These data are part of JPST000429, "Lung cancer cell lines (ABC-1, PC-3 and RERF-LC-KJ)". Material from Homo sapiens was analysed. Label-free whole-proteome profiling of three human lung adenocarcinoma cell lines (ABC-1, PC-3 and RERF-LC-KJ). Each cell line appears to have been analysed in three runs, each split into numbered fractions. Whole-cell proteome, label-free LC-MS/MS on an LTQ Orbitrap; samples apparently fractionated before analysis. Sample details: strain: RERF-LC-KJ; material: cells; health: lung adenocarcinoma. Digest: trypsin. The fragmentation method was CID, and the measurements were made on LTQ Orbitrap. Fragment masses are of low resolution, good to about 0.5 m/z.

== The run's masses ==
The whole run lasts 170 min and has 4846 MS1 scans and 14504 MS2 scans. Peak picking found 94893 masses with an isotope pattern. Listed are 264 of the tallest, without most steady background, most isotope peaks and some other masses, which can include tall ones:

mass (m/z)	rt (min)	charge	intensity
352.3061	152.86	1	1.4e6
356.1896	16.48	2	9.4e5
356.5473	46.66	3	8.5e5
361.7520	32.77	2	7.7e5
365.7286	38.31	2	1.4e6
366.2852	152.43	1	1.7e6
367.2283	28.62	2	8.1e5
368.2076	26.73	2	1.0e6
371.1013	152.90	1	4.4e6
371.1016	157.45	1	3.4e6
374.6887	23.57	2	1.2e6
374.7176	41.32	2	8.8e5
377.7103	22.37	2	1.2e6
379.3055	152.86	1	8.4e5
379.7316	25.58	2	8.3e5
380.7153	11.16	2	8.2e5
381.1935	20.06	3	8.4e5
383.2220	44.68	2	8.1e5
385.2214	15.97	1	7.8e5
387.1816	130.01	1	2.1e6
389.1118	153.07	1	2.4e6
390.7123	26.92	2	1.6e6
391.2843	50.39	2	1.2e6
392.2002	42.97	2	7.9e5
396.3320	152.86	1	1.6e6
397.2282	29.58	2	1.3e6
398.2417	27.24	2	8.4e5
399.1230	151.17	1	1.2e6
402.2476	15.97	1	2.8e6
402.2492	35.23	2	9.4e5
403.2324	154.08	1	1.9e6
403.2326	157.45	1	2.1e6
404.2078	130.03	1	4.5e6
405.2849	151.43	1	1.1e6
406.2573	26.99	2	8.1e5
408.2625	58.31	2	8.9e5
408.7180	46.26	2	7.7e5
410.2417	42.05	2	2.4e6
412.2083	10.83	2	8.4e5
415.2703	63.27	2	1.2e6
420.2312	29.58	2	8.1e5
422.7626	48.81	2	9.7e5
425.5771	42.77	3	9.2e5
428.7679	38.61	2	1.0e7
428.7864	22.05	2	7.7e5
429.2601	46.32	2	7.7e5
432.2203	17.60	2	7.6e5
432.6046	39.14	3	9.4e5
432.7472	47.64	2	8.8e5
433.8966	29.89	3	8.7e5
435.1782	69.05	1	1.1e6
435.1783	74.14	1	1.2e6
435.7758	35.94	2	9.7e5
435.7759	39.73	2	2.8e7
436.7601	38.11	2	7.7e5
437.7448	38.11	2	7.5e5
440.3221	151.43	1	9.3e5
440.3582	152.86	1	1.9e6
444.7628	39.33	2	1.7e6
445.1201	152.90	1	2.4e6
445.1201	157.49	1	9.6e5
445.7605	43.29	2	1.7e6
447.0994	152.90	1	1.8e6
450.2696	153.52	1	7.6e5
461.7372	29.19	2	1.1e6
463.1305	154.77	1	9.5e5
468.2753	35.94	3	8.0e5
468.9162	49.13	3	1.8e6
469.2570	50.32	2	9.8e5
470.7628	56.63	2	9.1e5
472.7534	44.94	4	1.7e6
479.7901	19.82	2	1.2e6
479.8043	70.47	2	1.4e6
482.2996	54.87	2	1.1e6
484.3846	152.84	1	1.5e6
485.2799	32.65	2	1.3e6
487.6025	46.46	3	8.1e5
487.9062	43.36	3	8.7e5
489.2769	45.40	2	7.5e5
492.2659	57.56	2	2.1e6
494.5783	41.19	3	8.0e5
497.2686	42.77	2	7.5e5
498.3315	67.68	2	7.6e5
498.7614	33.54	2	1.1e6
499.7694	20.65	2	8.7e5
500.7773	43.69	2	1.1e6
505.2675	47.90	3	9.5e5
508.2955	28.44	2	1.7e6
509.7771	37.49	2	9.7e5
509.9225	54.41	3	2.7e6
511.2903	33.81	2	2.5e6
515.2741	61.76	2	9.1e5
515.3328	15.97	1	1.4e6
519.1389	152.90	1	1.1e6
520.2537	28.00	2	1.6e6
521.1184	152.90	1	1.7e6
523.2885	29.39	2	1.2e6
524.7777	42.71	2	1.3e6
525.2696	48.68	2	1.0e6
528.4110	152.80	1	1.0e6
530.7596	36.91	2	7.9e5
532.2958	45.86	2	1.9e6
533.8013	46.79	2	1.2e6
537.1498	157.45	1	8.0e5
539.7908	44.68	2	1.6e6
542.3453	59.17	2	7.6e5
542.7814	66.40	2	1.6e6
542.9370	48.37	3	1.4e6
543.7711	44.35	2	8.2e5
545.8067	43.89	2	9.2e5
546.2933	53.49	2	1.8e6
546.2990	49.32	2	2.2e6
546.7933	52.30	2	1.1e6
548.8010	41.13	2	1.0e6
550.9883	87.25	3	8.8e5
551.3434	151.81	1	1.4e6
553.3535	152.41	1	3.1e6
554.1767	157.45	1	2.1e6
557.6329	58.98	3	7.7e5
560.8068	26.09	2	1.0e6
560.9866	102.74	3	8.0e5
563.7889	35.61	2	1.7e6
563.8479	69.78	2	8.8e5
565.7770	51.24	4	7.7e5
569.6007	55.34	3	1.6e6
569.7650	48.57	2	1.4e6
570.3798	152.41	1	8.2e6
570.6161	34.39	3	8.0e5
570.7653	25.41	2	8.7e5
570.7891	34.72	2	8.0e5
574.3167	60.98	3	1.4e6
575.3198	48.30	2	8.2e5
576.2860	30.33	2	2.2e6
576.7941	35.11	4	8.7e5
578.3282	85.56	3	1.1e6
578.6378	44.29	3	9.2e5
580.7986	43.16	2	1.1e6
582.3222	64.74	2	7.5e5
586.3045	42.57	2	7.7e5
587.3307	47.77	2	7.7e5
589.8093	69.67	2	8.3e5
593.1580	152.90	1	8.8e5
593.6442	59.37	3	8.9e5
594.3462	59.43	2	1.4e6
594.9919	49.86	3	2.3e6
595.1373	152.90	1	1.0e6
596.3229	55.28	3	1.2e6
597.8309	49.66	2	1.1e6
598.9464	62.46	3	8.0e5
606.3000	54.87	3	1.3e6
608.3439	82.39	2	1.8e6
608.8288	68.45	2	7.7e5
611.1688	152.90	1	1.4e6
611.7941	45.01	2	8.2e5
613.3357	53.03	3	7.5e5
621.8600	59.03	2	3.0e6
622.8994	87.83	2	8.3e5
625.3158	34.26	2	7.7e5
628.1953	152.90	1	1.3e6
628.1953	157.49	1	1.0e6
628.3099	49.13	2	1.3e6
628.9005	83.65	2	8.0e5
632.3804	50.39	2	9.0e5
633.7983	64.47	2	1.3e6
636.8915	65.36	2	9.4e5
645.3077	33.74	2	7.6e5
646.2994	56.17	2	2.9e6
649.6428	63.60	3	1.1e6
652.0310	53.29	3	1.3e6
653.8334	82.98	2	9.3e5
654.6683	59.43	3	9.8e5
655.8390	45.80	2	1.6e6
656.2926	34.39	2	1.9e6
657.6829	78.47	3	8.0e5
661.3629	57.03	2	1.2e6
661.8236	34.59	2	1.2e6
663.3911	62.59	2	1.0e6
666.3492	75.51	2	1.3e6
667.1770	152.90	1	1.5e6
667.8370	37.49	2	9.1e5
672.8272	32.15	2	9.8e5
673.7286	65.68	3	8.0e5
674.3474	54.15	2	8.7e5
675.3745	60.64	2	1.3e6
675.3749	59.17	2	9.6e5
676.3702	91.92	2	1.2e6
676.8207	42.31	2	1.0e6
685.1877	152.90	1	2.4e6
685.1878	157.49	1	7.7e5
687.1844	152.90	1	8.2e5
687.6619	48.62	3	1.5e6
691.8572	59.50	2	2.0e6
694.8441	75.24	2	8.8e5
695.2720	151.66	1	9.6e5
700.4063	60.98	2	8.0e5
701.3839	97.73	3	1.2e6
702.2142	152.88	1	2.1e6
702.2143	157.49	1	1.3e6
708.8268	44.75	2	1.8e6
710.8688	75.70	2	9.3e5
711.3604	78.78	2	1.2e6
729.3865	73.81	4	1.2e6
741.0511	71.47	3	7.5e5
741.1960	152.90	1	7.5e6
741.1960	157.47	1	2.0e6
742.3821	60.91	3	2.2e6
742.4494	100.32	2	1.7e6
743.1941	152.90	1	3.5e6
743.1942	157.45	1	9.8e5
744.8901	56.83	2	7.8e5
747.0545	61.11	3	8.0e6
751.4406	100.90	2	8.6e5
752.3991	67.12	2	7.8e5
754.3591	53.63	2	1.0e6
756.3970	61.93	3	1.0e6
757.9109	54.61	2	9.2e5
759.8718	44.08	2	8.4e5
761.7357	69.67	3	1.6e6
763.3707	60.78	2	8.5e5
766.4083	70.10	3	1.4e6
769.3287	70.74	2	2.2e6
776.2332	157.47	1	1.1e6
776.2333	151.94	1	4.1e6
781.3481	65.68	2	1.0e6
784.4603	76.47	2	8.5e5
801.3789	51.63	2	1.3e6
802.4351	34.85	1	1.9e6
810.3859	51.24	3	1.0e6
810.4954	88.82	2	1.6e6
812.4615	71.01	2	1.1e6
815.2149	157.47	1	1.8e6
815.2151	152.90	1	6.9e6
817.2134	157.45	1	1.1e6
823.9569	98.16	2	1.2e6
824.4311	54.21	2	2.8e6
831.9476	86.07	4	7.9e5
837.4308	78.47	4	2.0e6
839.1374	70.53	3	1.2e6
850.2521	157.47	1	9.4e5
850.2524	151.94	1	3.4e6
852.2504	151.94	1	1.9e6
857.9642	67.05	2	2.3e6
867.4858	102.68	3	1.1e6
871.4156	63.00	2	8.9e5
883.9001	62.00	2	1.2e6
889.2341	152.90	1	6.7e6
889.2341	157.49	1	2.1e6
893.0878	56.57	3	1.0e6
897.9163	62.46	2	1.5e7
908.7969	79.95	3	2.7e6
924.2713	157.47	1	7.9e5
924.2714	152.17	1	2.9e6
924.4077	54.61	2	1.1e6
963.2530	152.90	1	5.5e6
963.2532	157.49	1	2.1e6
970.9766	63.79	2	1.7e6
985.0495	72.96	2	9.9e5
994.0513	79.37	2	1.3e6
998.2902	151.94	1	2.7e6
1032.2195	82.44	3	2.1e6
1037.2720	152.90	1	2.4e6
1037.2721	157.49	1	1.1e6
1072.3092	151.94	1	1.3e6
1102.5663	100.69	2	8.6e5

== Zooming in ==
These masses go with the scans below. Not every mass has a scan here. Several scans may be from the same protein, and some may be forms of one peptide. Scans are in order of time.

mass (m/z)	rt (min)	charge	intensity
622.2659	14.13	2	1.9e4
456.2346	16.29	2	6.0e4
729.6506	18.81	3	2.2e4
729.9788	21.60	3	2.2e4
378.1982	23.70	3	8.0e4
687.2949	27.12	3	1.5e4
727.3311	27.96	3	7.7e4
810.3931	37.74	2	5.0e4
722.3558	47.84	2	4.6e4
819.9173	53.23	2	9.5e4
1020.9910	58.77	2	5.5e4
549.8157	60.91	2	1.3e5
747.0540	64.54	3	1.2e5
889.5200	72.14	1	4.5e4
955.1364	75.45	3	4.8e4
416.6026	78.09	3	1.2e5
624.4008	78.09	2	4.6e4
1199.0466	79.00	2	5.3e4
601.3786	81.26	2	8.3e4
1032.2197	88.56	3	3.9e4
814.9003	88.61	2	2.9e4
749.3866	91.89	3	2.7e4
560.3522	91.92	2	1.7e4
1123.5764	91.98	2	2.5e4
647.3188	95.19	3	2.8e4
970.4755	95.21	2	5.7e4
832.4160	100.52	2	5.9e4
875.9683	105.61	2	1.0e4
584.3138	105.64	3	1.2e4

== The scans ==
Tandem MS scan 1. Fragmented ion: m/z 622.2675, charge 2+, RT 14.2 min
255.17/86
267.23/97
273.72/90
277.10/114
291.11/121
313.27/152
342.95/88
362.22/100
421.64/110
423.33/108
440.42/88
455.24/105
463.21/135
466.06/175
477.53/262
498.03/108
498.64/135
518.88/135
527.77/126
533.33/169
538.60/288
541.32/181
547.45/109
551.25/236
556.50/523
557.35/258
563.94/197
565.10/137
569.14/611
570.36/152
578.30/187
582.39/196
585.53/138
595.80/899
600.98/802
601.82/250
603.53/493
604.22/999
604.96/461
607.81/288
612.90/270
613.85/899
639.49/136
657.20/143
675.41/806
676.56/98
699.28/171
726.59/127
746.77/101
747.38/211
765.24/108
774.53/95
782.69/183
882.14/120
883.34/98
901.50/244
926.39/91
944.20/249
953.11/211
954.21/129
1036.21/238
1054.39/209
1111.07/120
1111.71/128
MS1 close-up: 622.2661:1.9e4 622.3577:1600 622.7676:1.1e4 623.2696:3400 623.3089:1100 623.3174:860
Top hit: GSHTDAPDTATGN
Posterior probability: 0.99
Not ruled out: nothing close
Protein: Rabankyrin-5 (ANKFY1, Q9P2R3)
Explained peaks: 291.11 y(3) +TGN; 362.22 y(4) +A; 463.21 y(5) +T; 578.30 y(6) +D; 675.41 y(7) +P; 498.03 b(5); 569.14 b(6) +A; 882.14 b(9) +PDT; 1054.39 b(11) +AT; 556.50 b(12) 2+ +G; 657.20 y(7)-H2O; 551.25 b(6)-H2O; 676.56 y(7) M+1

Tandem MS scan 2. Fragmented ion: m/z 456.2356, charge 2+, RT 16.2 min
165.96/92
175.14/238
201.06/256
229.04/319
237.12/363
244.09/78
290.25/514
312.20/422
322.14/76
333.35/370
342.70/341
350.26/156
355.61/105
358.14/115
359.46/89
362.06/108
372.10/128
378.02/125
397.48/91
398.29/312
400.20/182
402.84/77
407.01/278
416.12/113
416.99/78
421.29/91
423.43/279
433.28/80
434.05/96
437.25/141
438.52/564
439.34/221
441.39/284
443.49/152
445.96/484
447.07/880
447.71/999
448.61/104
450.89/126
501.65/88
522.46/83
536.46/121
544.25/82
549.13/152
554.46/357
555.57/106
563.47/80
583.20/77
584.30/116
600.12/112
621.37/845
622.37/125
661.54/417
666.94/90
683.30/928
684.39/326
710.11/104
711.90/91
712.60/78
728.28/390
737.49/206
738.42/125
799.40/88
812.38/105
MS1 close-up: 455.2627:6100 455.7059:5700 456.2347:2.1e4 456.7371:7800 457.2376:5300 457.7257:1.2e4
Top hit: VEELEHR
Posterior probability: 0.90
Not ruled out: nothing close
Protein: Golgin subfamily A member 2 (GOLGA2, Q08379)
Explained peaks: 175.14 y(1) +R; 312.20 y(2) +H; 441.39 y(3) +E; 554.46 y(4) +L; 683.30 y(5) +E; 812.38 y(6) +E; 407.01 y(6) 2+; 229.04 b(2) +VE; 358.14 b(3) +E; 600.12 b(5) +LE; 737.49 b(6) +H; 583.20 b(5)-NH3; 201.06 a(2); 447.07 precursor-H2O 2+; 555.57 y(4) M+1; 684.39 y(5) M+1; 738.42 b(6) M+1

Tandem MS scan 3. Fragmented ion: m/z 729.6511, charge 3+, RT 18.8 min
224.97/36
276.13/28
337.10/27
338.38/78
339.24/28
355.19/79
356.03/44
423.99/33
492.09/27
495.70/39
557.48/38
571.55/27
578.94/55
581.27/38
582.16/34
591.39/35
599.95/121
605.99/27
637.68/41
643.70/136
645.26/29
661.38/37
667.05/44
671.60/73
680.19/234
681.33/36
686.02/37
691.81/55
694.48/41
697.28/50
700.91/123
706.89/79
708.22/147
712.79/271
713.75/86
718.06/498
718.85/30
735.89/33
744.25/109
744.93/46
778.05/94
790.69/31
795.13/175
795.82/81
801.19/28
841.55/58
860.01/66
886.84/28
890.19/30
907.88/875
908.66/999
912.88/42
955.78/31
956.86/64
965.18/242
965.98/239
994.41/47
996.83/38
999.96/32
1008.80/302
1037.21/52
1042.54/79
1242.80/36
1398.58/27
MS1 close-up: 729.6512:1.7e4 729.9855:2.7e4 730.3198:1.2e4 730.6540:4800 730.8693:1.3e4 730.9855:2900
Top hit: NGSNPETTTSGGC[+71.0371]HSPEDTPK
Posterior probability: 0.90
Not ruled out: nothing close
Protein: Golgin subfamily A member 2 (GOLGA2, Q08379)
Explained peaks: 599.95 y(11) 2+; 744.25 y(14) 2+ +TTS; 795.13 y(15) 2+ +T; 907.88 y(17) 2+ +PE; 965.18 y(18) 2+ +N; 1008.80 y(19) 2+ +S; 1037.21 y(20) 2+ +G; 801.19 b(8); 708.22 b(14) 2+; 355.19 b(4)-H2O; 581.27 b(6)-H2O; 643.70 y(12) 2+ or y(18) 3+

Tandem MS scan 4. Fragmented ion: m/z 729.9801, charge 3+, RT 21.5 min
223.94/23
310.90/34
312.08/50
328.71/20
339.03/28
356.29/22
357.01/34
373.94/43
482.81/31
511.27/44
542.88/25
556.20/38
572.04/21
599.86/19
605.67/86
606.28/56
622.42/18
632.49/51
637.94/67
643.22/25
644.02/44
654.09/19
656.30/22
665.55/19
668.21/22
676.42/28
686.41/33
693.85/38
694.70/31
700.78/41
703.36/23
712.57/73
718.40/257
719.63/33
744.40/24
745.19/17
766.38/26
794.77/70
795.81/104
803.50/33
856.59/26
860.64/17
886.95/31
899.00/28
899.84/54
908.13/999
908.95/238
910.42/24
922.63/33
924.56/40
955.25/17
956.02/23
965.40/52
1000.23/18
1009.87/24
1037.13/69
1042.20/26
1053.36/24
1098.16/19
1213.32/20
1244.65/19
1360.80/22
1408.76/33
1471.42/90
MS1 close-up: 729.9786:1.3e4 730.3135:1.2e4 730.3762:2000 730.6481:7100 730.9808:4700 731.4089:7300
Compared with scan 3, this peptide measures about 0.99 Da heavier. Shared peaks include scan 3's y(14) 2+, y(15) 2+, y(17) 2+ and y(20) 2+.
Top hit: N[+0.9840]GSNPETTTSGGC[+71.0371]HSPEDTPK
Posterior probability: 0.50
Not ruled out: NGSN[+0.9840]PETTTSGGC[+71.0371]HSPEDTPK (confidence 0.35)
Protein: Golgin subfamily A member 2 (GOLGA2, Q08379)
Explained peaks for the first candidate: 686.41 y(6); 910.42 y(8) +HS; 542.88 y(9) 2+ +C[+71.0371]; 643.22 y(12) 2+ +SGG; 693.85 y(13) 2+ +T; 744.40 y(14) 2+ +T; 794.77 y(15) 2+ +T; 908.13 y(17) 2+ +PE; 605.67 y(17) 3+; 1037.13 y(20) 2+ +GSN; 922.63 b(18) 2+; 357.01 b(4)-NH3

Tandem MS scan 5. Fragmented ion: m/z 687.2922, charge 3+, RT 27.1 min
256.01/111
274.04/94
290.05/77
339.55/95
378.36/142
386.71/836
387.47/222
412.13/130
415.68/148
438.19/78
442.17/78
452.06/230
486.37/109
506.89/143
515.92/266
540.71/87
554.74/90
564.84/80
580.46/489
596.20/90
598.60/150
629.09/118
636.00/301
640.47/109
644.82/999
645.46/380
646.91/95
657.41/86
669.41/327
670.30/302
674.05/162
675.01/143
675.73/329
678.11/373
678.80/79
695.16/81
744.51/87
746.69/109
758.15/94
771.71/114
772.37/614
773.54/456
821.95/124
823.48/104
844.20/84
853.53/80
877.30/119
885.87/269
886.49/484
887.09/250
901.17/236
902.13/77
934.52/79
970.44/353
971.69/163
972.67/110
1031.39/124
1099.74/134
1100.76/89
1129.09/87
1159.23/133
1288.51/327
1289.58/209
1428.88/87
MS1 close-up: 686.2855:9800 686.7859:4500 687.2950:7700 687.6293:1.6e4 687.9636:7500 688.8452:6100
Top hit: GETQVKEAEDSDS(ph)DDNIK
Posterior probability: 0.70
Not ruled out: GETQVKEAEDS(ph)DSDDNIK (confidence 0.10)
Protein: Protein IWS1 homolog (IWS1, Q96ST2)
Explained peaks for the first candidate: 886.49 y(7); 1288.51 y(11); 644.82 y(11) 2+; 772.37 b(7); 386.71 b(7) 2+; 645.46 b(12) 2+; 844.20 b(15) 2+ +S(ph)DD; 901.17 b(16) 2+ +N; 438.19 y(8)-H3PO4 2+

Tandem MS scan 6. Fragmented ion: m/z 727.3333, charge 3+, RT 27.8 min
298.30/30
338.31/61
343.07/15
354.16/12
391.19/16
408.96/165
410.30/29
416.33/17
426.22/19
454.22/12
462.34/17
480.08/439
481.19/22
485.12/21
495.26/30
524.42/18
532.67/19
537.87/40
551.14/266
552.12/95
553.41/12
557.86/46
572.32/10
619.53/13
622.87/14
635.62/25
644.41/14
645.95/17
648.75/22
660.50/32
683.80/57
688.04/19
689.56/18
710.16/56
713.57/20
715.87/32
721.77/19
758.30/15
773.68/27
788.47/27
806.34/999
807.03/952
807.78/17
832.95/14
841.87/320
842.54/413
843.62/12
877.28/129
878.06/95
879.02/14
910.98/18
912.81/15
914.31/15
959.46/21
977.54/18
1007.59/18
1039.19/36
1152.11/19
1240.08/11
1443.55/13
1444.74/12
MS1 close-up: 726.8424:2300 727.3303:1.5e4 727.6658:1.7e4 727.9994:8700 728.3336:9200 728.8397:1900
Top hit: EPEAAAPAPGTGGDSVC[+71.0371]GETHR
Posterior probability: 0.90
Not ruled out: nothing close
Protein: Golgin subfamily A member 2 (GOLGA2, Q08379)
Explained peaks: 959.46 y(8); 806.34 y(16) 2+; 841.87 y(17) 2+ +A; 877.28 y(18) 2+ +A; 338.31 b(3)-H2O; 551.14 b(6)-H2O; 408.96 b(4)-H2O or b(9)-H2O 2+; 480.08 y(8) 2+ or b(5)-H2O; 552.12 b(6)-H2O M+1

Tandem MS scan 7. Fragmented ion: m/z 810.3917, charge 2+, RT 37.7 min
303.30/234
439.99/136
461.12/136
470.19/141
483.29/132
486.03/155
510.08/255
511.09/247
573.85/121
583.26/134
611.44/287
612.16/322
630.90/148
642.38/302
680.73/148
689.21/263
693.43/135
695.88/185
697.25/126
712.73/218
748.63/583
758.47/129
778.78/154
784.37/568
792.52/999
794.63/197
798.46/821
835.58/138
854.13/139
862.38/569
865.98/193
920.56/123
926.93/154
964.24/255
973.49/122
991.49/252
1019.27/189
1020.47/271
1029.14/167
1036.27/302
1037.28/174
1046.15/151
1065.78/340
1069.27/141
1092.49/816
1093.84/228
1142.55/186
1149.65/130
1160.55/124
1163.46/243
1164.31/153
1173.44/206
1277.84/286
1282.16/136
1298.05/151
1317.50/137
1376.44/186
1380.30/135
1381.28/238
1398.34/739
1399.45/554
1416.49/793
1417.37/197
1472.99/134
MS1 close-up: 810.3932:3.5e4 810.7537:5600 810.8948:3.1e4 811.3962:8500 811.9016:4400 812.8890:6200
Top hit: ENVNATENC[+71.0371]ISAVGK
Posterior probability: 0.90
Not ruled out: nothing close
Protein: Importin-5 (IPO5, O00410)
Explained peaks: 303.30 y(3) +VGK; 461.12 y(5) +SA; 748.63 y(7) +C[+71.0371]I; 862.38 y(8) +N; 991.49 y(9) +E; 1092.49 y(10) +T; 1163.46 y(11) +A; 1277.84 y(12) +N; 1376.44 y(13) +V; 758.47 b(7); 1317.50 b(12); 1416.49 b(13) +V; 973.49 y(9)-H2O; 510.08 b(5)-H2O; 611.44 b(6)-H2O; 612.16 b(6)-NH3; 1142.55 b(10)-NH3; 1164.31 y(11) M+1; 1417.37 b(13) M+1

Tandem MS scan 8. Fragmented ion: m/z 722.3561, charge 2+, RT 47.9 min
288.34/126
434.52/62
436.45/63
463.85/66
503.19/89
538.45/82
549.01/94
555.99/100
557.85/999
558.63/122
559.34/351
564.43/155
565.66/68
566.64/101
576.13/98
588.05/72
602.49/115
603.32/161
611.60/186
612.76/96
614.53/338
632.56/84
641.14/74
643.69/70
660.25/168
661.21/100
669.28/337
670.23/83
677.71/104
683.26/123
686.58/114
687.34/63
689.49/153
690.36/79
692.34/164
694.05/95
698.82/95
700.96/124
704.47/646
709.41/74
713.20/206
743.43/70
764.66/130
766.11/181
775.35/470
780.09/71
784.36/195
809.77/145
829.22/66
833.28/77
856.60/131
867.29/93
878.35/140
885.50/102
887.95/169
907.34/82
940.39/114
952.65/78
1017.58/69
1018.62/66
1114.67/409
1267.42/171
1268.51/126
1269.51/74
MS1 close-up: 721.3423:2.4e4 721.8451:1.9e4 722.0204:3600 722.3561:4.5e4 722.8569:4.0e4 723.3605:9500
Top hit: TDLPELDTPESAR
Posterior probability: 0.99
Not ruled out: nothing close
Protein: Protein transport protein Sec24A (SEC24A, O95486)
Explained peaks: 559.34 y(5); 660.25 y(6) +T; 775.35 y(7) +D; 1017.58 y(9) +EL; 1114.67 y(10) +P; 557.85 y(10) 2+; 614.53 y(11) 2+ +L; 669.28 b(6); 784.36 b(7) +D; 885.50 b(8) +T; 867.29 b(8)-H2O; 713.20 precursor-H2O 2+; 670.23 b(6) M+1

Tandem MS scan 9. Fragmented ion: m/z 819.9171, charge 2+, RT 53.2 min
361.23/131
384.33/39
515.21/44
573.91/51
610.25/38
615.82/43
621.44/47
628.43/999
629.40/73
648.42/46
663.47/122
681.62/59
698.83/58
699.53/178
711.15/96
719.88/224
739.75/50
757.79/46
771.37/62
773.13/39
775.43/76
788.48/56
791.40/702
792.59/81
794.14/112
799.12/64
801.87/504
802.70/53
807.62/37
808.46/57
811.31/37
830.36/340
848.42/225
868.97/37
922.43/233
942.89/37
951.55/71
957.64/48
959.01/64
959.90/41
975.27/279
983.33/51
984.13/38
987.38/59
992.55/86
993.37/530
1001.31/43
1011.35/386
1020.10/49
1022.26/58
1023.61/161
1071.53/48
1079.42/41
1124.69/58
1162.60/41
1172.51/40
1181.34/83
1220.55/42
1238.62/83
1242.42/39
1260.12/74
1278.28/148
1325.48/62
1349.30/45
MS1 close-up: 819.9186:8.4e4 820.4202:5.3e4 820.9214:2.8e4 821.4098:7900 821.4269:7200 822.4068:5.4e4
Top hit: EC[+71.0371]SRIFGEDGLTLK
Posterior probability: 0.90
Not ruled out: nothing close
Protein: Solute carrier family 35 member F4 (SLC35F4, A4IF30)
Explained peaks: 361.23 y(3) +TLK; 775.43 y(7); 993.37 b(8); 1278.28 b(11) +DGL; 628.43 y(6)-H2O; 975.27 b(8)-H2O

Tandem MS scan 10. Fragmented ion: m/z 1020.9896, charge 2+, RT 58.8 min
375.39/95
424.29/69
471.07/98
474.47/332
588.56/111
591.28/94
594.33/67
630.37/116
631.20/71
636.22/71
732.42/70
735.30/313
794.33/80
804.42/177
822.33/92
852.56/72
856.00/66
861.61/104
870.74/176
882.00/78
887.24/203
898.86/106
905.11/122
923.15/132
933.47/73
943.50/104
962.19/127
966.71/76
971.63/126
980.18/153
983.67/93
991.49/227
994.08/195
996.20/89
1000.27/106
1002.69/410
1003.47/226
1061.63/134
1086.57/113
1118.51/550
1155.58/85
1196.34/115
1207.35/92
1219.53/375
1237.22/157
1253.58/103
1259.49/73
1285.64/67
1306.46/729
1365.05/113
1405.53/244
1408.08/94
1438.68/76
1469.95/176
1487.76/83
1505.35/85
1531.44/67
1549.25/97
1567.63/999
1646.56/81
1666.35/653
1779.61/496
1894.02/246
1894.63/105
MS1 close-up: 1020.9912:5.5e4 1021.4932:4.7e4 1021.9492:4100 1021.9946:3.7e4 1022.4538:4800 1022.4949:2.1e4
Top hit: MFVEEVSTGQEC[+71.0371]GVVLDK
Posterior probability: 0.90
Not ruled out: nothing close
Protein: Alanine--tRNA ligase, cytoplasmic (AARS1, P49588)
Explained peaks: 474.47 y(4); 630.37 y(6) +GV; 804.42 y(7) +C[+71.0371]; 933.47 y(8) +E; 1061.63 y(9) +Q; 1118.51 y(10) +G; 1219.53 y(11) +T; 1306.46 y(12) +S; 1405.53 y(13) +V; 882.00 y(16) 2+ +VEE; 636.22 b(5); 735.30 b(6) +V; 822.33 b(7) +S; 923.15 b(8) +T; 980.18 b(9) +G; 1237.22 b(11) +QE; 1567.63 b(14) +C[+71.0371]GV; 1666.35 b(15) +V; 1779.61 b(16) +L; 1894.63 b(17) +D; 1646.56 y(15)-NH3; 905.11 b(8)-H2O; 962.19 b(9)-H2O; 794.33 a(7)

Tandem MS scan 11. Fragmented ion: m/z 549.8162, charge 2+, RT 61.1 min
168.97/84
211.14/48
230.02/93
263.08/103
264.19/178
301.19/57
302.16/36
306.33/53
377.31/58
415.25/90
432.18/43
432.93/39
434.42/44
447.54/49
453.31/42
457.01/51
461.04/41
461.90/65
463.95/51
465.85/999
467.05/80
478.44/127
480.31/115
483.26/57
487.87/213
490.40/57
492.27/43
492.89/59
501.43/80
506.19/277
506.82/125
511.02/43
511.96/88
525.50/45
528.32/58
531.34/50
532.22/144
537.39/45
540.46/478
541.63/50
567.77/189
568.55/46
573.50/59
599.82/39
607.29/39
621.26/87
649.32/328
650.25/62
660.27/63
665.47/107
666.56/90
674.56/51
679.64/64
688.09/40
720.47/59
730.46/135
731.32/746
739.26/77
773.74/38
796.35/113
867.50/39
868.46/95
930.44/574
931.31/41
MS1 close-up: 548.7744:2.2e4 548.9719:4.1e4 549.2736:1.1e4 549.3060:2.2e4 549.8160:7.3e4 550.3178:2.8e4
Top hit: no peptide assigned

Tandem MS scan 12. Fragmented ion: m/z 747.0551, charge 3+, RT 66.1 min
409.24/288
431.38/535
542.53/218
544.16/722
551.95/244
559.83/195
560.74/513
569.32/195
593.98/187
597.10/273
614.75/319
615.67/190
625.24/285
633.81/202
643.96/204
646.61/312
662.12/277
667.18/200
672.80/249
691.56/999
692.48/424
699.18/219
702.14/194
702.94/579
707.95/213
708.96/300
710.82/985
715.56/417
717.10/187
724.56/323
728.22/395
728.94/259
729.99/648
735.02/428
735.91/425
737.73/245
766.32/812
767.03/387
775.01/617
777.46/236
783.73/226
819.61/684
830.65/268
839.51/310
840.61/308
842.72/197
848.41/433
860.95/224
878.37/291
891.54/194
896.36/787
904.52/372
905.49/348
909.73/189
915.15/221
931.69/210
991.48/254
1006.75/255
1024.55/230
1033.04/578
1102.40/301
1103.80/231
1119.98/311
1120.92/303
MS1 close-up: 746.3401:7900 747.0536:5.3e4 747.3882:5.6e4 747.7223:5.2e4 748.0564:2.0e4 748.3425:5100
Top hit: none found

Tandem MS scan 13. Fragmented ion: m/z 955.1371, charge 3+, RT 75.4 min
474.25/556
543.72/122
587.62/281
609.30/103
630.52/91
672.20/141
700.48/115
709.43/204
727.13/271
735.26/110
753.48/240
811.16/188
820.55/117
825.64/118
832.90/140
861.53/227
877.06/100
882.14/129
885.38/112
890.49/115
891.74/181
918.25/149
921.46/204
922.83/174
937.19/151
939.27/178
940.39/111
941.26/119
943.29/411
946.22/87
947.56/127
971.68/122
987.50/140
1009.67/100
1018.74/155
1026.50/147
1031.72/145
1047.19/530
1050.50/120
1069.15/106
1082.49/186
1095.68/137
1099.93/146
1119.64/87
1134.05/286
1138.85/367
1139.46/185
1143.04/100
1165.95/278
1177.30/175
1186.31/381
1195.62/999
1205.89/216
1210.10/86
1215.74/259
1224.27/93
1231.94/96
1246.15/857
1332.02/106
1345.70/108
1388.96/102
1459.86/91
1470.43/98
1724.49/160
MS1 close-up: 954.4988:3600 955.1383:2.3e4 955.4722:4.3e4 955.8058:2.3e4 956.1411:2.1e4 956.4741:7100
Top hit: SSLQYSSPAPDGC[+71.0371]GDQTLGDLLLTPTR
Posterior probability: 0.90
Not ruled out: nothing close
Protein: Trifunctional purine biosynthetic protein adenosine-3 (GART, P22102)
Explained peaks: 474.25 y(4); 587.62 y(5) +L; 700.48 y(6) +L; 1099.93 y(21) 2+; 1143.04 y(22) 2+ +S; 1388.96 y(26) 2+; 753.48 b(7); 921.46 b(9) +PA; 1018.74 b(10) +P; 832.90 b(16) 2+; 1082.49 b(21) 2+; 1138.85 b(22) 2+ +L; 1195.62 b(23) 2+ +L; 1246.15 b(24) 2+ +T; 1047.19 y(20)-H2O 2+

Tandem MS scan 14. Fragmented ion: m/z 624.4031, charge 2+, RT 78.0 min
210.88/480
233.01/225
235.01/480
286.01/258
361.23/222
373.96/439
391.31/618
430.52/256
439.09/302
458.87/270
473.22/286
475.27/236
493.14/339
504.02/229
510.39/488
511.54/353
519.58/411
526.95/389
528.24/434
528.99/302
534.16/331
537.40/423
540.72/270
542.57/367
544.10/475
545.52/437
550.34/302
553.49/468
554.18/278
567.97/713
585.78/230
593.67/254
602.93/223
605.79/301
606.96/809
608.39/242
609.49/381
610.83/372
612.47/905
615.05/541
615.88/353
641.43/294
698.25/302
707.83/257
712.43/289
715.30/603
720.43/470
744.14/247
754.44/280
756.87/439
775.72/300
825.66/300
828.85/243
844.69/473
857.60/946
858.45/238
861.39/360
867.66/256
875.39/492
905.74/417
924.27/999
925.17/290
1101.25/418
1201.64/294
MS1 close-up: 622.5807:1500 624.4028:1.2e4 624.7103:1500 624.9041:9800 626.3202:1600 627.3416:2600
Top hit: LPLGLLLHPFK
Posterior probability: 0.99
Not ruled out: nothing close
Protein: Protein transport protein Sec24A (SEC24A, O95486)
Explained peaks: 391.31 y(3) +PFK; 528.24 y(4) +H; 641.43 y(5) +L; 754.44 y(6) +L; 924.27 y(8) +GL; 567.97 y(10) 2+ +PL; 210.88 b(2) +LP; 720.43 b(7); 857.60 b(8) +H; 615.05 precursor-H2O 2+; 858.45 b(8) M+1; 925.17 y(8) M+1

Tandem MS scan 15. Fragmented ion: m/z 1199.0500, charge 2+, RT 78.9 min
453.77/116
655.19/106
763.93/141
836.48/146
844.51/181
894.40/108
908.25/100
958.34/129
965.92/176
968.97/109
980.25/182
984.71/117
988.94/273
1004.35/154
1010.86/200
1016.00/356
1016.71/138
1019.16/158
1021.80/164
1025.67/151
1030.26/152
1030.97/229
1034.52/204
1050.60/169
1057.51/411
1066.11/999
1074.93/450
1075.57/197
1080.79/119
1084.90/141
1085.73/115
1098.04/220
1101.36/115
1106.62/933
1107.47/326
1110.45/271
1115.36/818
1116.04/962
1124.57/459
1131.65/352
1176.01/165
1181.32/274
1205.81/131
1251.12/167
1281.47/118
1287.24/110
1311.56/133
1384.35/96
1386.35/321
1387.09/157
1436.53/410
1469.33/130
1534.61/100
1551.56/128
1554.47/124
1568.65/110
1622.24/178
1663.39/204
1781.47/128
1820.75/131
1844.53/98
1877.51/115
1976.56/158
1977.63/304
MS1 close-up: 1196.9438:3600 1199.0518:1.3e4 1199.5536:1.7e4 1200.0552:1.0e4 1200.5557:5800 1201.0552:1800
Top hit: YNYHLDSSGSYVFENTVATVM
Posterior probability: 0.60
Not ruled out: nothing close
Protein: Alanine--tRNA ligase, cytoplasmic (AARS1, P49588), if the peptide is right
Explained peaks: 1110.45 y(10); 980.25 b(8); 1287.24 b(11) +GSY; 1386.35 b(12) +V; 1877.51 b(16); 1976.56 b(17) +V; 988.94 b(17) 2+; 1074.93 b(19) 2+ +AT; 1019.16 b(9)-H2O; 1124.57 b(20) 2+ or b(10)

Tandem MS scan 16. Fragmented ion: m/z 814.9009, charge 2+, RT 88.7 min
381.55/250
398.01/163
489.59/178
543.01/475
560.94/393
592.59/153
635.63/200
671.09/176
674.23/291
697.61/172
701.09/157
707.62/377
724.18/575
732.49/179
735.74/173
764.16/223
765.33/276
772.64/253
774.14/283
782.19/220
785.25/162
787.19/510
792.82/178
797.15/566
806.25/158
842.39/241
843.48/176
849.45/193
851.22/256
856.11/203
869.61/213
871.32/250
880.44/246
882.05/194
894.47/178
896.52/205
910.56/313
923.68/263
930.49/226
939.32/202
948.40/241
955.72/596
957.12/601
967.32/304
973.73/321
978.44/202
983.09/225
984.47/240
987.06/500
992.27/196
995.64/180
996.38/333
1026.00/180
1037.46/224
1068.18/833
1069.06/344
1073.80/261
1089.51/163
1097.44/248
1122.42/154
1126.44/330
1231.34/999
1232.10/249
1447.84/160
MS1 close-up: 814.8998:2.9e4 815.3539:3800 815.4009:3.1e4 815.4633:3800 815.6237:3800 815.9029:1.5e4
Top hit: TIPGDTAWLLYDTY
Posterior probability: 0.85
Not ruled out: nothing close
Protein: Alanine--tRNA ligase, cytoplasmic (AARS1, P49588)
Explained peaks: 398.01 y(3) +DTY; 560.94 y(4) +Y; 674.23 y(5) +L; 787.19 y(6) +L; 842.39 b(8); 1231.34 b(11) +LLY

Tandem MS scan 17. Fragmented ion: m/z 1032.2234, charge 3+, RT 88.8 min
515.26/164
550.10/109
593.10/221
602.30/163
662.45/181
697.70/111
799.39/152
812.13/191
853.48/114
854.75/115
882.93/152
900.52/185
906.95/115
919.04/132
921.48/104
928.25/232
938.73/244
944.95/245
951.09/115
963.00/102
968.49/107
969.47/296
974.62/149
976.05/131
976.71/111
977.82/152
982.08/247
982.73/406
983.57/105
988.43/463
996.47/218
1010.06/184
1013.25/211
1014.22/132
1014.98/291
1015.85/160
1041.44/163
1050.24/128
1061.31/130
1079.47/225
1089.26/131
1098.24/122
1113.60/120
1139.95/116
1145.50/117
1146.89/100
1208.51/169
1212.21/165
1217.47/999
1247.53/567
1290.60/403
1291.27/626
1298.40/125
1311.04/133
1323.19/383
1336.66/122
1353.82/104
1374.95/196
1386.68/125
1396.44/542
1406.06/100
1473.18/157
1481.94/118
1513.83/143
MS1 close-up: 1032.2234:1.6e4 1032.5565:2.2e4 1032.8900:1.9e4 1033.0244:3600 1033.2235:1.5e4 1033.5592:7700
Top hit: DSVPKEHILPSLAHLLPALDC[+71.0371]LEGSTPGL with an M+1 precursor
Posterior probability: 0.50
Not ruled out: nothing close
Protein: Haloacid dehalogenase-like hydrolase domain-containing protein 3 (HDHD3, Q9BSH5), if the peptide is right
Explained peaks: 602.30 b(11) 2+; 1217.47 b(22) 2+; 1311.04 b(24) 2+ +EG; 969.47 b(27) 3+ +STP; 1481.94 b(28) 2+ +G; 988.43 b(28) 3+

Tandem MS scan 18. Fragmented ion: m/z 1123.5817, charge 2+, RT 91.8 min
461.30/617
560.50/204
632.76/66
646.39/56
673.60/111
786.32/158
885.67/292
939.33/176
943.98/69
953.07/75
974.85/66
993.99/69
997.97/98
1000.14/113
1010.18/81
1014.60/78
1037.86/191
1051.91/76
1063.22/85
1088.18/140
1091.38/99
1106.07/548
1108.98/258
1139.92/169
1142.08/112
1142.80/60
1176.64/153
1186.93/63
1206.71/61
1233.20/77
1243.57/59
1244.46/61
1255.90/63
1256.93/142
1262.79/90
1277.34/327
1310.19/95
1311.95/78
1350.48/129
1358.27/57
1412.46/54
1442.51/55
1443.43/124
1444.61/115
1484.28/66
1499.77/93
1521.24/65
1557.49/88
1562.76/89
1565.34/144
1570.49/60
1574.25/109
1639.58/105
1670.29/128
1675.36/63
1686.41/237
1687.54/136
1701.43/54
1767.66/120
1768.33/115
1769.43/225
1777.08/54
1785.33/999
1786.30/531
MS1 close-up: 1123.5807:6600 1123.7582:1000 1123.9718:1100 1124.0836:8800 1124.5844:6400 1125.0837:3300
Top hit: QSAEMSLDEIEQVILVGGATR
Posterior probability: 0.90
Not ruled out: nothing close
Protein: Hypoxia up-regulated protein 1 (HYOU1, Q9Y4L1)
Explained peaks: 461.30 y(5); 560.50 y(6) +V; 673.60 y(7) +L; 786.32 y(8) +I; 885.67 y(9) +V; 1142.80 y(11) +EQ; 1255.90 y(12) +I; 1499.77 y(14) +DE

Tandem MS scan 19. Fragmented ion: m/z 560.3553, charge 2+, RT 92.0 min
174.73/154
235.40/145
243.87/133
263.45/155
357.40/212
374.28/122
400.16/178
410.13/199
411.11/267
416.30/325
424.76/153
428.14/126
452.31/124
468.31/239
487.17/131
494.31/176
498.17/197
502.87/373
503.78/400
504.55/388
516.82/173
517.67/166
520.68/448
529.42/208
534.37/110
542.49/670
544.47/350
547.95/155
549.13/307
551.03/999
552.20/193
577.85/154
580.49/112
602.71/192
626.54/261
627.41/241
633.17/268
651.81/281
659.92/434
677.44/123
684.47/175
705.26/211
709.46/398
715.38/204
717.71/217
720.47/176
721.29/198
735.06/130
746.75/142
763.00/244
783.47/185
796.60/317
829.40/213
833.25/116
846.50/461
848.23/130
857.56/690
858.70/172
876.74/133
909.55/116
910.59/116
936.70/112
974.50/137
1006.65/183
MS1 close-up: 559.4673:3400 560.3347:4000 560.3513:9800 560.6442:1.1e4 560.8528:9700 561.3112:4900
Compared with scan 14, the neutral mass is about 128.10 Da lighter. Shared peaks include scan 14's b(7) and b(8). Shifted by that mass, divided by the ion's charge: scan 14's y(4) to 400.16 (y(3) here), y(6) to 626.54 (y(5) here), y(8) to 796.60 (y(7) here), y(10) 2+ to 503.78 (y(9) 2+ here).
Top hit: LPLGLLLHPF
Posterior probability: 0.98
Not ruled out: nothing close
Protein: Protein transport protein Sec24A (SEC24A, O95486) (or a close relative)
Explained peaks: 400.16 y(3) +HPF; 626.54 y(5) +LL; 796.60 y(7) +GL; 909.55 y(8) +L; 1006.65 y(9) +P; 503.78 y(9) 2+; 494.31 b(5); 720.47 b(7) +LL; 857.56 b(8) +H; 936.70 b(9)-H2O; 551.03 precursor-H2O 2+; 858.70 b(8) M+1

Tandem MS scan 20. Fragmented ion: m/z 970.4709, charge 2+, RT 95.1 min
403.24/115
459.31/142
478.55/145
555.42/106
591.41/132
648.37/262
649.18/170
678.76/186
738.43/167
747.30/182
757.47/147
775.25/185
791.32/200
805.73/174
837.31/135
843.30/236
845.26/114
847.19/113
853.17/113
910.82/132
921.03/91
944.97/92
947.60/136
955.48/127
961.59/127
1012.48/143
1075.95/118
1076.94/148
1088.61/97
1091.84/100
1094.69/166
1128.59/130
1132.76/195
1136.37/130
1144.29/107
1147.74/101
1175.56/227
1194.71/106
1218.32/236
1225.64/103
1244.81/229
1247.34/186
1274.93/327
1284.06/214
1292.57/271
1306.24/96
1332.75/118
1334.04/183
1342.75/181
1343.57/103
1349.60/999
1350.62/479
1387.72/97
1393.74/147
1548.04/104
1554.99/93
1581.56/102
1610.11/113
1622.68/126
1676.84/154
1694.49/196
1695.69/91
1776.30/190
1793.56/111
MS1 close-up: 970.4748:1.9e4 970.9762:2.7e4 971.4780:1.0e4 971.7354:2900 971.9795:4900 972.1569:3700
Top hit: DGGTFISDADDVVSAMIVK
Posterior probability: 0.99
Not ruled out: nothing close
Protein: Protein IWS1 homolog (IWS1, Q96ST2)
Explained peaks: 648.37 y(6); 747.30 y(7) +V; 1147.74 y(11); 1349.60 y(13) +SD; 805.73 y(15) 2+ +FI; 591.41 b(6); 1292.57 b(13); 1581.56 b(16) +SAM; 775.25 b(8)-H2O; 1175.56 b(12)-H2O; 1676.84 b(17)-H2O; 1350.62 y(13) M+1

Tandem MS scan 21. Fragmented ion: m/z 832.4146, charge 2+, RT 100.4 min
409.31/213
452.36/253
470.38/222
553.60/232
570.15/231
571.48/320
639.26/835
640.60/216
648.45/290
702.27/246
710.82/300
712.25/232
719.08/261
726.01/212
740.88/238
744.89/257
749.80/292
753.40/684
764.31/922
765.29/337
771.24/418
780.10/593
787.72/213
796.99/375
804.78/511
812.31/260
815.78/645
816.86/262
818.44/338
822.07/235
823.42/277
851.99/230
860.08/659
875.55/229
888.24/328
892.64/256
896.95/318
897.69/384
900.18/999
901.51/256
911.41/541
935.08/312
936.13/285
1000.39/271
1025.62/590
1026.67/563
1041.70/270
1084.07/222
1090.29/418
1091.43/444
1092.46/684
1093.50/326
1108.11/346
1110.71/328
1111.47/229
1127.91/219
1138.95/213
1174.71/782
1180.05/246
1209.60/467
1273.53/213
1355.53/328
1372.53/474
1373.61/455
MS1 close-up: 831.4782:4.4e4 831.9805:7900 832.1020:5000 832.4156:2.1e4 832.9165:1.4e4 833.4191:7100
Top hit: YSQFINFPIYVWS
Posterior probability: 0.99
Not ruled out: nothing close
Protein: Endoplasmin (HSP90B1, P14625)
Explained peaks: 764.31 y(6); 911.41 y(7) +F; 1025.62 y(8) +N; 639.26 b(5); 753.40 b(6) +N; 900.18 b(7) +F; 1110.71 b(9) +PI; 1273.53 b(10) +Y; 1372.53 b(11) +V; 823.42 precursor-H2O 2+; 765.29 y(6) M+1; 1373.61 b(11) M+1

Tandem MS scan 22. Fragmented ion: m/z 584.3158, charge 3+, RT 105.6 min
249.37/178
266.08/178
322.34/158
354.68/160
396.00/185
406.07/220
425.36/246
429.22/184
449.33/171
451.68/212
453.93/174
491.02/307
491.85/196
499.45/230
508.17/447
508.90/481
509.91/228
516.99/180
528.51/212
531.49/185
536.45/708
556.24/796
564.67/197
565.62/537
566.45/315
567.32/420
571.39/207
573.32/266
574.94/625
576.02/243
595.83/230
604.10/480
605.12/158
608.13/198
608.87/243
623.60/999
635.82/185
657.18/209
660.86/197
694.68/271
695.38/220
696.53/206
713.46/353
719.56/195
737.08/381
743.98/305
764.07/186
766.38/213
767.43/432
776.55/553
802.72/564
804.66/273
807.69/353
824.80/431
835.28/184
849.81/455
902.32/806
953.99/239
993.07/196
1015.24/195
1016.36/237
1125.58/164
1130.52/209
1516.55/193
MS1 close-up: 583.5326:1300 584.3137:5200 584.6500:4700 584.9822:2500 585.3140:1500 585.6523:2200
Top hit: C[+71.0371]ALMEALVLISNQFK
Posterior probability: 0.90
Not ruled out: nothing close
Protein: Exportin-5 (XPO5, Q9HAV4)
Explained peaks: 536.45 y(4); 623.60 y(5) +S; 849.81 y(7) +LI; 425.36 y(7) 2+; 531.49 y(9) 2+ +LV; 567.32 y(10) 2+ +A; 508.17 b(9) 2+; 719.56 y(6)-NH3; 499.45 b(9)-H2O 2+; 556.24 b(10)-H2O 2+

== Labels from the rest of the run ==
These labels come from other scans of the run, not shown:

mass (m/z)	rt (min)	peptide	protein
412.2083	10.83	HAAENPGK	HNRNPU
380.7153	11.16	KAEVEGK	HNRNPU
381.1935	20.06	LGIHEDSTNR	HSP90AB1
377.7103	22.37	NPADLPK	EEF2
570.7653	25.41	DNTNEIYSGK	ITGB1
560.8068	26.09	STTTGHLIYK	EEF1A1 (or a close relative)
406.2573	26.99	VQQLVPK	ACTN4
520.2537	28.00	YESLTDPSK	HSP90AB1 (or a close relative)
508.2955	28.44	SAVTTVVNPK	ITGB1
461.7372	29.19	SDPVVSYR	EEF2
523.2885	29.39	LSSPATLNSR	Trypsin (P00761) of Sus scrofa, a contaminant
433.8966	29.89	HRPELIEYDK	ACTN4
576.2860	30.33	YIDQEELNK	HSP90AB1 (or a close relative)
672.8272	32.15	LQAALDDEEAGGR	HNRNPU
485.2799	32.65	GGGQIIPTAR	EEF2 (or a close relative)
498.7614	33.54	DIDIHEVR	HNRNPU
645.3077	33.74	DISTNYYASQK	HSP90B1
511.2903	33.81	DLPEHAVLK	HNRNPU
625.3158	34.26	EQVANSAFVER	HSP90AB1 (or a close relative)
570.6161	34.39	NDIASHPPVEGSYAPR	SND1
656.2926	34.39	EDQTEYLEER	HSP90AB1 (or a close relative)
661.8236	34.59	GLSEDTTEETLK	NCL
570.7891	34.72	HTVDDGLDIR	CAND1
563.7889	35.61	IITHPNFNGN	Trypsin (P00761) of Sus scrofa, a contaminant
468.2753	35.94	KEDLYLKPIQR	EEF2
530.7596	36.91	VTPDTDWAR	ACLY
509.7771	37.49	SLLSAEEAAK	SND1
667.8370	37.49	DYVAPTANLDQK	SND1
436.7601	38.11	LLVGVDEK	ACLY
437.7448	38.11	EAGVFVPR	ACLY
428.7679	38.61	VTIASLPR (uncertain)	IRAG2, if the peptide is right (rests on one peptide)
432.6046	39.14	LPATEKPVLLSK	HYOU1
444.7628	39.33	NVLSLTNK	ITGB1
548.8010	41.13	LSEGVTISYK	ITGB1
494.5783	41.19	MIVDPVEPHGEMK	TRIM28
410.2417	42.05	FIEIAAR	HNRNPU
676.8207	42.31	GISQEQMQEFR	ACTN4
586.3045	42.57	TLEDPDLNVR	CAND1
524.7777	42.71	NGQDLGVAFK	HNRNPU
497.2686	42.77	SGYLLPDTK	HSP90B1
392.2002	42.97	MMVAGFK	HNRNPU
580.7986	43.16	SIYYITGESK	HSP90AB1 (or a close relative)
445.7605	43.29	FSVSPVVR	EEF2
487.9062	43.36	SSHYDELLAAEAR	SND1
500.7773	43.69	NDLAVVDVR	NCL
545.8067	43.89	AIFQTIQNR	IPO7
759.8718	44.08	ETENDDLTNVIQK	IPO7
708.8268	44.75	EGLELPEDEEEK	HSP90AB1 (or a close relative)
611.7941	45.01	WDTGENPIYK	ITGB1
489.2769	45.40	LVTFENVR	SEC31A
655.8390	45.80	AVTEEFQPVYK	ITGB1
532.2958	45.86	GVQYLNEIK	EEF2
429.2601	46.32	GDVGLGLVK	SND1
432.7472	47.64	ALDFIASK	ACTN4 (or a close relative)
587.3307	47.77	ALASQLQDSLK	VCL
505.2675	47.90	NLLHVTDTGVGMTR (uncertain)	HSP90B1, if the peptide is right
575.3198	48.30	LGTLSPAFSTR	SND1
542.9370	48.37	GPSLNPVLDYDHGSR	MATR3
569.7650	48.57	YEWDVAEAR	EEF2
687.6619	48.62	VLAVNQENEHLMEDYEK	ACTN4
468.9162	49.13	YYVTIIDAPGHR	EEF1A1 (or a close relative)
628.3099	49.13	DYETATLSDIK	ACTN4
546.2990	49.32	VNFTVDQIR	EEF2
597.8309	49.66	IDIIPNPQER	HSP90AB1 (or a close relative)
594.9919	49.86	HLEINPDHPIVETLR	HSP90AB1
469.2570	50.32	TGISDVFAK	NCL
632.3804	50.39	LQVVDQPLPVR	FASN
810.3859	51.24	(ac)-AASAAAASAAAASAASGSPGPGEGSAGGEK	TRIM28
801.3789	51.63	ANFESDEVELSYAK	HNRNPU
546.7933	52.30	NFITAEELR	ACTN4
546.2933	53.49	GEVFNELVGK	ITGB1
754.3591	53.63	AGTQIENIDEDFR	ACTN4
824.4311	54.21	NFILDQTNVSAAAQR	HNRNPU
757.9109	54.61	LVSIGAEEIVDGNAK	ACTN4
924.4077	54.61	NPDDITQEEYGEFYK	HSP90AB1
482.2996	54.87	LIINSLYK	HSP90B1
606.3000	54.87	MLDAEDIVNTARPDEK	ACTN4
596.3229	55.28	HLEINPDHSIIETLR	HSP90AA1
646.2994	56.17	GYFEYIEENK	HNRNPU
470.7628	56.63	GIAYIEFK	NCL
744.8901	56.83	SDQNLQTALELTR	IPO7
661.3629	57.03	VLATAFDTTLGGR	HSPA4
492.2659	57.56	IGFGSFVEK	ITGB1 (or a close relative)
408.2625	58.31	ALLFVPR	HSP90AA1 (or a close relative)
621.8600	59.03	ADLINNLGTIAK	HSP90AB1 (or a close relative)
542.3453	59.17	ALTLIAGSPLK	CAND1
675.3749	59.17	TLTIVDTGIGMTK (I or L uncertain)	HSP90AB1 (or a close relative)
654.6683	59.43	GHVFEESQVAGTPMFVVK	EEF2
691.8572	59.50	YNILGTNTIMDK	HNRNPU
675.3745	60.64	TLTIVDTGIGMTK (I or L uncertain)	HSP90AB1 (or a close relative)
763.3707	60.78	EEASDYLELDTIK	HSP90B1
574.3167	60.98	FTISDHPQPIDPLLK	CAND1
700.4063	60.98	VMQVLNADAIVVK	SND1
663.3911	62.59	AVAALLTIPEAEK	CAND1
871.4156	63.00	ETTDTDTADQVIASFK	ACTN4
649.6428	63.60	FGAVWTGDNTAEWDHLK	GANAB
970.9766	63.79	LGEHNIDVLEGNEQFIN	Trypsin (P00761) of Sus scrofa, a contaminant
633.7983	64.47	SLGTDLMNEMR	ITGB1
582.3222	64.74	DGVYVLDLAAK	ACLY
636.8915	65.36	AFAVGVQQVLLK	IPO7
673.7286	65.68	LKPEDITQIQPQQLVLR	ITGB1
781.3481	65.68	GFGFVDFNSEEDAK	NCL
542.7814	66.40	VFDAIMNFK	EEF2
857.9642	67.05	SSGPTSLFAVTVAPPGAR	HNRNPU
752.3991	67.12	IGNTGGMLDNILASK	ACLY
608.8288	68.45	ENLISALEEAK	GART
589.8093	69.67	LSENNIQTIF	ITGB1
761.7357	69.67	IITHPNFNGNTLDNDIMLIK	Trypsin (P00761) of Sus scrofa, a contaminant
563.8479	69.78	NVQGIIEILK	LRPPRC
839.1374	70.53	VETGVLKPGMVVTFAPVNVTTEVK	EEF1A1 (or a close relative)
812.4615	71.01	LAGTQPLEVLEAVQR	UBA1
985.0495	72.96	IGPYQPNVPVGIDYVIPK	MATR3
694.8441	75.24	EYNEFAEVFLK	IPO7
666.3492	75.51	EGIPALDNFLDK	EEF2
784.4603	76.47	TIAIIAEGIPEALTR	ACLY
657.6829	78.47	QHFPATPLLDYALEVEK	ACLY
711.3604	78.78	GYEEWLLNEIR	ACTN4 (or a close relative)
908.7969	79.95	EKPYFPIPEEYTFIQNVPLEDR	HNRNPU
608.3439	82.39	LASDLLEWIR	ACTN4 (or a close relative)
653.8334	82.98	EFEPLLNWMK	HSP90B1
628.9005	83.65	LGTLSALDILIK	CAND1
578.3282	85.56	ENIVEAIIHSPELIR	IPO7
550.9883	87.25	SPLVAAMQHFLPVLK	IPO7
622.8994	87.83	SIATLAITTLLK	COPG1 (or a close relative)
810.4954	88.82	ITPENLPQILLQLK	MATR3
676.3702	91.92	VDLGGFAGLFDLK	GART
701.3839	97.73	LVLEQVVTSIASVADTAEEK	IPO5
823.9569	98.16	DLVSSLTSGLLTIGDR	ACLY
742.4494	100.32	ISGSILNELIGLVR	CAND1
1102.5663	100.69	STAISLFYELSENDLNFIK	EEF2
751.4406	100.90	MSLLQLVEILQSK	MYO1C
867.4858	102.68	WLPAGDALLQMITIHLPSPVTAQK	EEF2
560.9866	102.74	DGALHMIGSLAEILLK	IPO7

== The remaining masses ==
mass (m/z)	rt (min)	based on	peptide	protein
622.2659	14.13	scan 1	GSHTDAPDTATGN	ANKFY1
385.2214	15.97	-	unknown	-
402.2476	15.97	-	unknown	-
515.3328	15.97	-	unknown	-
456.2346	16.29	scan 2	VEELEHR	GOLGA2
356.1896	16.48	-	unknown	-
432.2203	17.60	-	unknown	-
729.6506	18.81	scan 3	NGSNPETTTSGGC[+71.0371]HSPEDTPK	GOLGA2
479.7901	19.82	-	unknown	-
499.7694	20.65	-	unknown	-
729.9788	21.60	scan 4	N[+0.9840]GSNPETTTSGGC[+71.0371]HSPEDTPK (site uncertain)	GOLGA2
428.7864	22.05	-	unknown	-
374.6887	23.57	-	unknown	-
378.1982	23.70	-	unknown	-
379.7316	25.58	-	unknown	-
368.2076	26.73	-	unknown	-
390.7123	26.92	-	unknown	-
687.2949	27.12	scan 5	GETQVKEAEDSDS(ph)DDNIK (site uncertain)	IWS1
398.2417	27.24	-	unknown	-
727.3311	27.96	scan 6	EPEAAAPAPGTGGDSVC[+71.0371]GETHR	GOLGA2
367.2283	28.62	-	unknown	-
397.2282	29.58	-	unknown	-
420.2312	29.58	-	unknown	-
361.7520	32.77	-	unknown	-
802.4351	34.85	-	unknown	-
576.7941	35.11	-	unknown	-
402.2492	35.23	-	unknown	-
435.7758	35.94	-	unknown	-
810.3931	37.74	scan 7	ENVNATENC[+71.0371]ISAVGK	IPO5
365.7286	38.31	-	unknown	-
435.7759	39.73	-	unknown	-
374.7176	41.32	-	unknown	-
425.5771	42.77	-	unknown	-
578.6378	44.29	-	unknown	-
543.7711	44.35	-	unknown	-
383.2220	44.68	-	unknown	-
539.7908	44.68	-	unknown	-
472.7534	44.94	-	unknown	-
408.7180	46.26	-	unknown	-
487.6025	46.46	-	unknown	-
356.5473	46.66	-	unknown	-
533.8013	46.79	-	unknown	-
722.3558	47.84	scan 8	TDLPELDTPESAR	SEC24A
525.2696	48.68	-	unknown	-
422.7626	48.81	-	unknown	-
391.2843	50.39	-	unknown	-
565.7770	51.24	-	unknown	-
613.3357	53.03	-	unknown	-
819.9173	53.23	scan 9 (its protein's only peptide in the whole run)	EC[+71.0371]SRIFGEDGLTLK	SLC35F4 (rests on one peptide)
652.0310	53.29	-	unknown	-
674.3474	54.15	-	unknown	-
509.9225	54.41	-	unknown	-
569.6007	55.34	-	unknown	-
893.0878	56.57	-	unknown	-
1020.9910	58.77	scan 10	MFVEEVSTGQEC[+71.0371]GVVLDK	AARS1
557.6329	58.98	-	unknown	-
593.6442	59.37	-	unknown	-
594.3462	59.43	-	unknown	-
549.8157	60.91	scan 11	unknown	-
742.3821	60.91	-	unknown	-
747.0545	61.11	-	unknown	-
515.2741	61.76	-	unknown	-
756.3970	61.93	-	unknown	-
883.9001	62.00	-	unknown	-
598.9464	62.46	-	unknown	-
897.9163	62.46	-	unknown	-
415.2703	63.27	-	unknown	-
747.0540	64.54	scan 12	unknown	-
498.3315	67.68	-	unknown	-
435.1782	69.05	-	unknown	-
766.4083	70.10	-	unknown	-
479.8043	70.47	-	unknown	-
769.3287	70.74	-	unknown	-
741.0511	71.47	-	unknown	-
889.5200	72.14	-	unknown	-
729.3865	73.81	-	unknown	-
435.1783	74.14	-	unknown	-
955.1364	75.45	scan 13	SSLQYSSPAPDGC[+71.0371]GDQTLGDLLLTPTR	GART
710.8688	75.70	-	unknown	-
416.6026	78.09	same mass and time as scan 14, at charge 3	LPLGLLLHPFK	SEC24A
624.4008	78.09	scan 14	LPLGLLLHPFK	SEC24A
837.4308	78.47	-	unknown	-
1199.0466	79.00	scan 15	YNYHLDSSGSYVFENTVATVM (uncertain)	AARS1, if the peptide is right
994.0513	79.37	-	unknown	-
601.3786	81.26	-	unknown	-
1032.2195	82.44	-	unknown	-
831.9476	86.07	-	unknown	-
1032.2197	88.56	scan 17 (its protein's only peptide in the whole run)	DSVPKEHILPSLAHLLPALDC[+71.0371]LEGSTPGL with an M+1 precursor (uncertain)	HDHD3, if the peptide is right (rests on one peptide)
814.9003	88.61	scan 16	TIPGDTAWLLYDTY	AARS1
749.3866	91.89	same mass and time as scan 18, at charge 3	QSAEMSLDEIEQVILVGGATR	HYOU1
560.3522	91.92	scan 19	LPLGLLLHPF	SEC24A (or a close relative)
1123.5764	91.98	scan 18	QSAEMSLDEIEQVILVGGATR	HYOU1
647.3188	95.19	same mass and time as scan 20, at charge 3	DGGTFISDADDVVSAMIVK	IWS1
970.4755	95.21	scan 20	DGGTFISDADDVVSAMIVK	IWS1
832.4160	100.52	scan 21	YSQFINFPIYVWS	HSP90B1
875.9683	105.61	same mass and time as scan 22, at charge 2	C[+71.0371]ALMEALVLISNQFK	XPO5
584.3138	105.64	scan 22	C[+71.0371]ALMEALVLISNQFK	XPO5
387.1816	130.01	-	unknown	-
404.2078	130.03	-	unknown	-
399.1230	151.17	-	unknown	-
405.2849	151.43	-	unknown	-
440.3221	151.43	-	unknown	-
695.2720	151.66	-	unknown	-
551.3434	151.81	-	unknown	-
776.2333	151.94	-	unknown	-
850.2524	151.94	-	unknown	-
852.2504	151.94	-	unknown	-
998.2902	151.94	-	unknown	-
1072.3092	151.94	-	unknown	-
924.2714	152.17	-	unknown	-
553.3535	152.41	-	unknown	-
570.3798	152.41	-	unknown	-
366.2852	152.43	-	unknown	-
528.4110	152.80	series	probably an ethoxylated polymer, one of a series 44.026 Da apart in neutral mass	-
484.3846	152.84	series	probably an ethoxylated polymer, one of a series 44.026 Da apart in neutral mass	-
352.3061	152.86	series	probably an ethoxylated polymer, one of a series 44.026 Da apart in neutral mass	-
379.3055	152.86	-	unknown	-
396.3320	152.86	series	probably an ethoxylated polymer, one of a series 44.026 Da apart in neutral mass	-
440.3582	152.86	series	probably an ethoxylated polymer, one of a series 44.026 Da apart in neutral mass	-
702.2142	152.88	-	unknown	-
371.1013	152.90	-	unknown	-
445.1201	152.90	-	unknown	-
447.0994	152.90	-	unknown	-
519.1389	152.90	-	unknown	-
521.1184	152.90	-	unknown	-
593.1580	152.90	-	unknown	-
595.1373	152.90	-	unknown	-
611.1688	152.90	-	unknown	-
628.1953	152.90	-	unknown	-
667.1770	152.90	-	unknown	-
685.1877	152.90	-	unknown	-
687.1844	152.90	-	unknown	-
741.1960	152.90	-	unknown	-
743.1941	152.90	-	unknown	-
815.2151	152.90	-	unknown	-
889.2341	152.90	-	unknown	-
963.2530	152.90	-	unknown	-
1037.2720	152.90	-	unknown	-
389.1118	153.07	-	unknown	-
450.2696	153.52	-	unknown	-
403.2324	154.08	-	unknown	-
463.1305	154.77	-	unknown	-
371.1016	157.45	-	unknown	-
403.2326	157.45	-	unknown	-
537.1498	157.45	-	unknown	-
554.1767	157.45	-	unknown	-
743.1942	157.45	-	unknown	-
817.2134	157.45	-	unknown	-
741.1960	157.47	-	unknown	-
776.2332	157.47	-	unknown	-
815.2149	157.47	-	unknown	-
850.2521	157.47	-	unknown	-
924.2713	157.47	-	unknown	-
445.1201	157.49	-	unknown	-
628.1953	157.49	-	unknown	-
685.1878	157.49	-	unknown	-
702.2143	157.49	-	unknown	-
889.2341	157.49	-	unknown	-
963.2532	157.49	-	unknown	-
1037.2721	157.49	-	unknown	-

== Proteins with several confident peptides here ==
- Scans 2, 3, 4 and 6: 3 peptides of Golgin subfamily A member 2 (GOLGA2, Q08379). These scans cover residues 52-72, 778-799 and 826-832 of its 1002 residues.
- Scans 5 and 20: 2 peptides of Protein IWS1 homolog (IWS1, Q96ST2). These scans cover residues 501-518 and 548-566 of its 819 residues.
- Scans 8, 14 and 19: 3 peptides of Protein transport protein Sec24A (SEC24A, O95486). These scans cover residues 405-415 and 1022-1034 of its 1093 residues. 1 of the peptides could also come from a close relative.
- Scans 10 and 16: 2 peptides of Alanine--tRNA ligase, cytoplasmic (AARS1, P49588). These scans cover residues 405-418 and 514-531 of its 968 residues. Scan 15 may belong here too.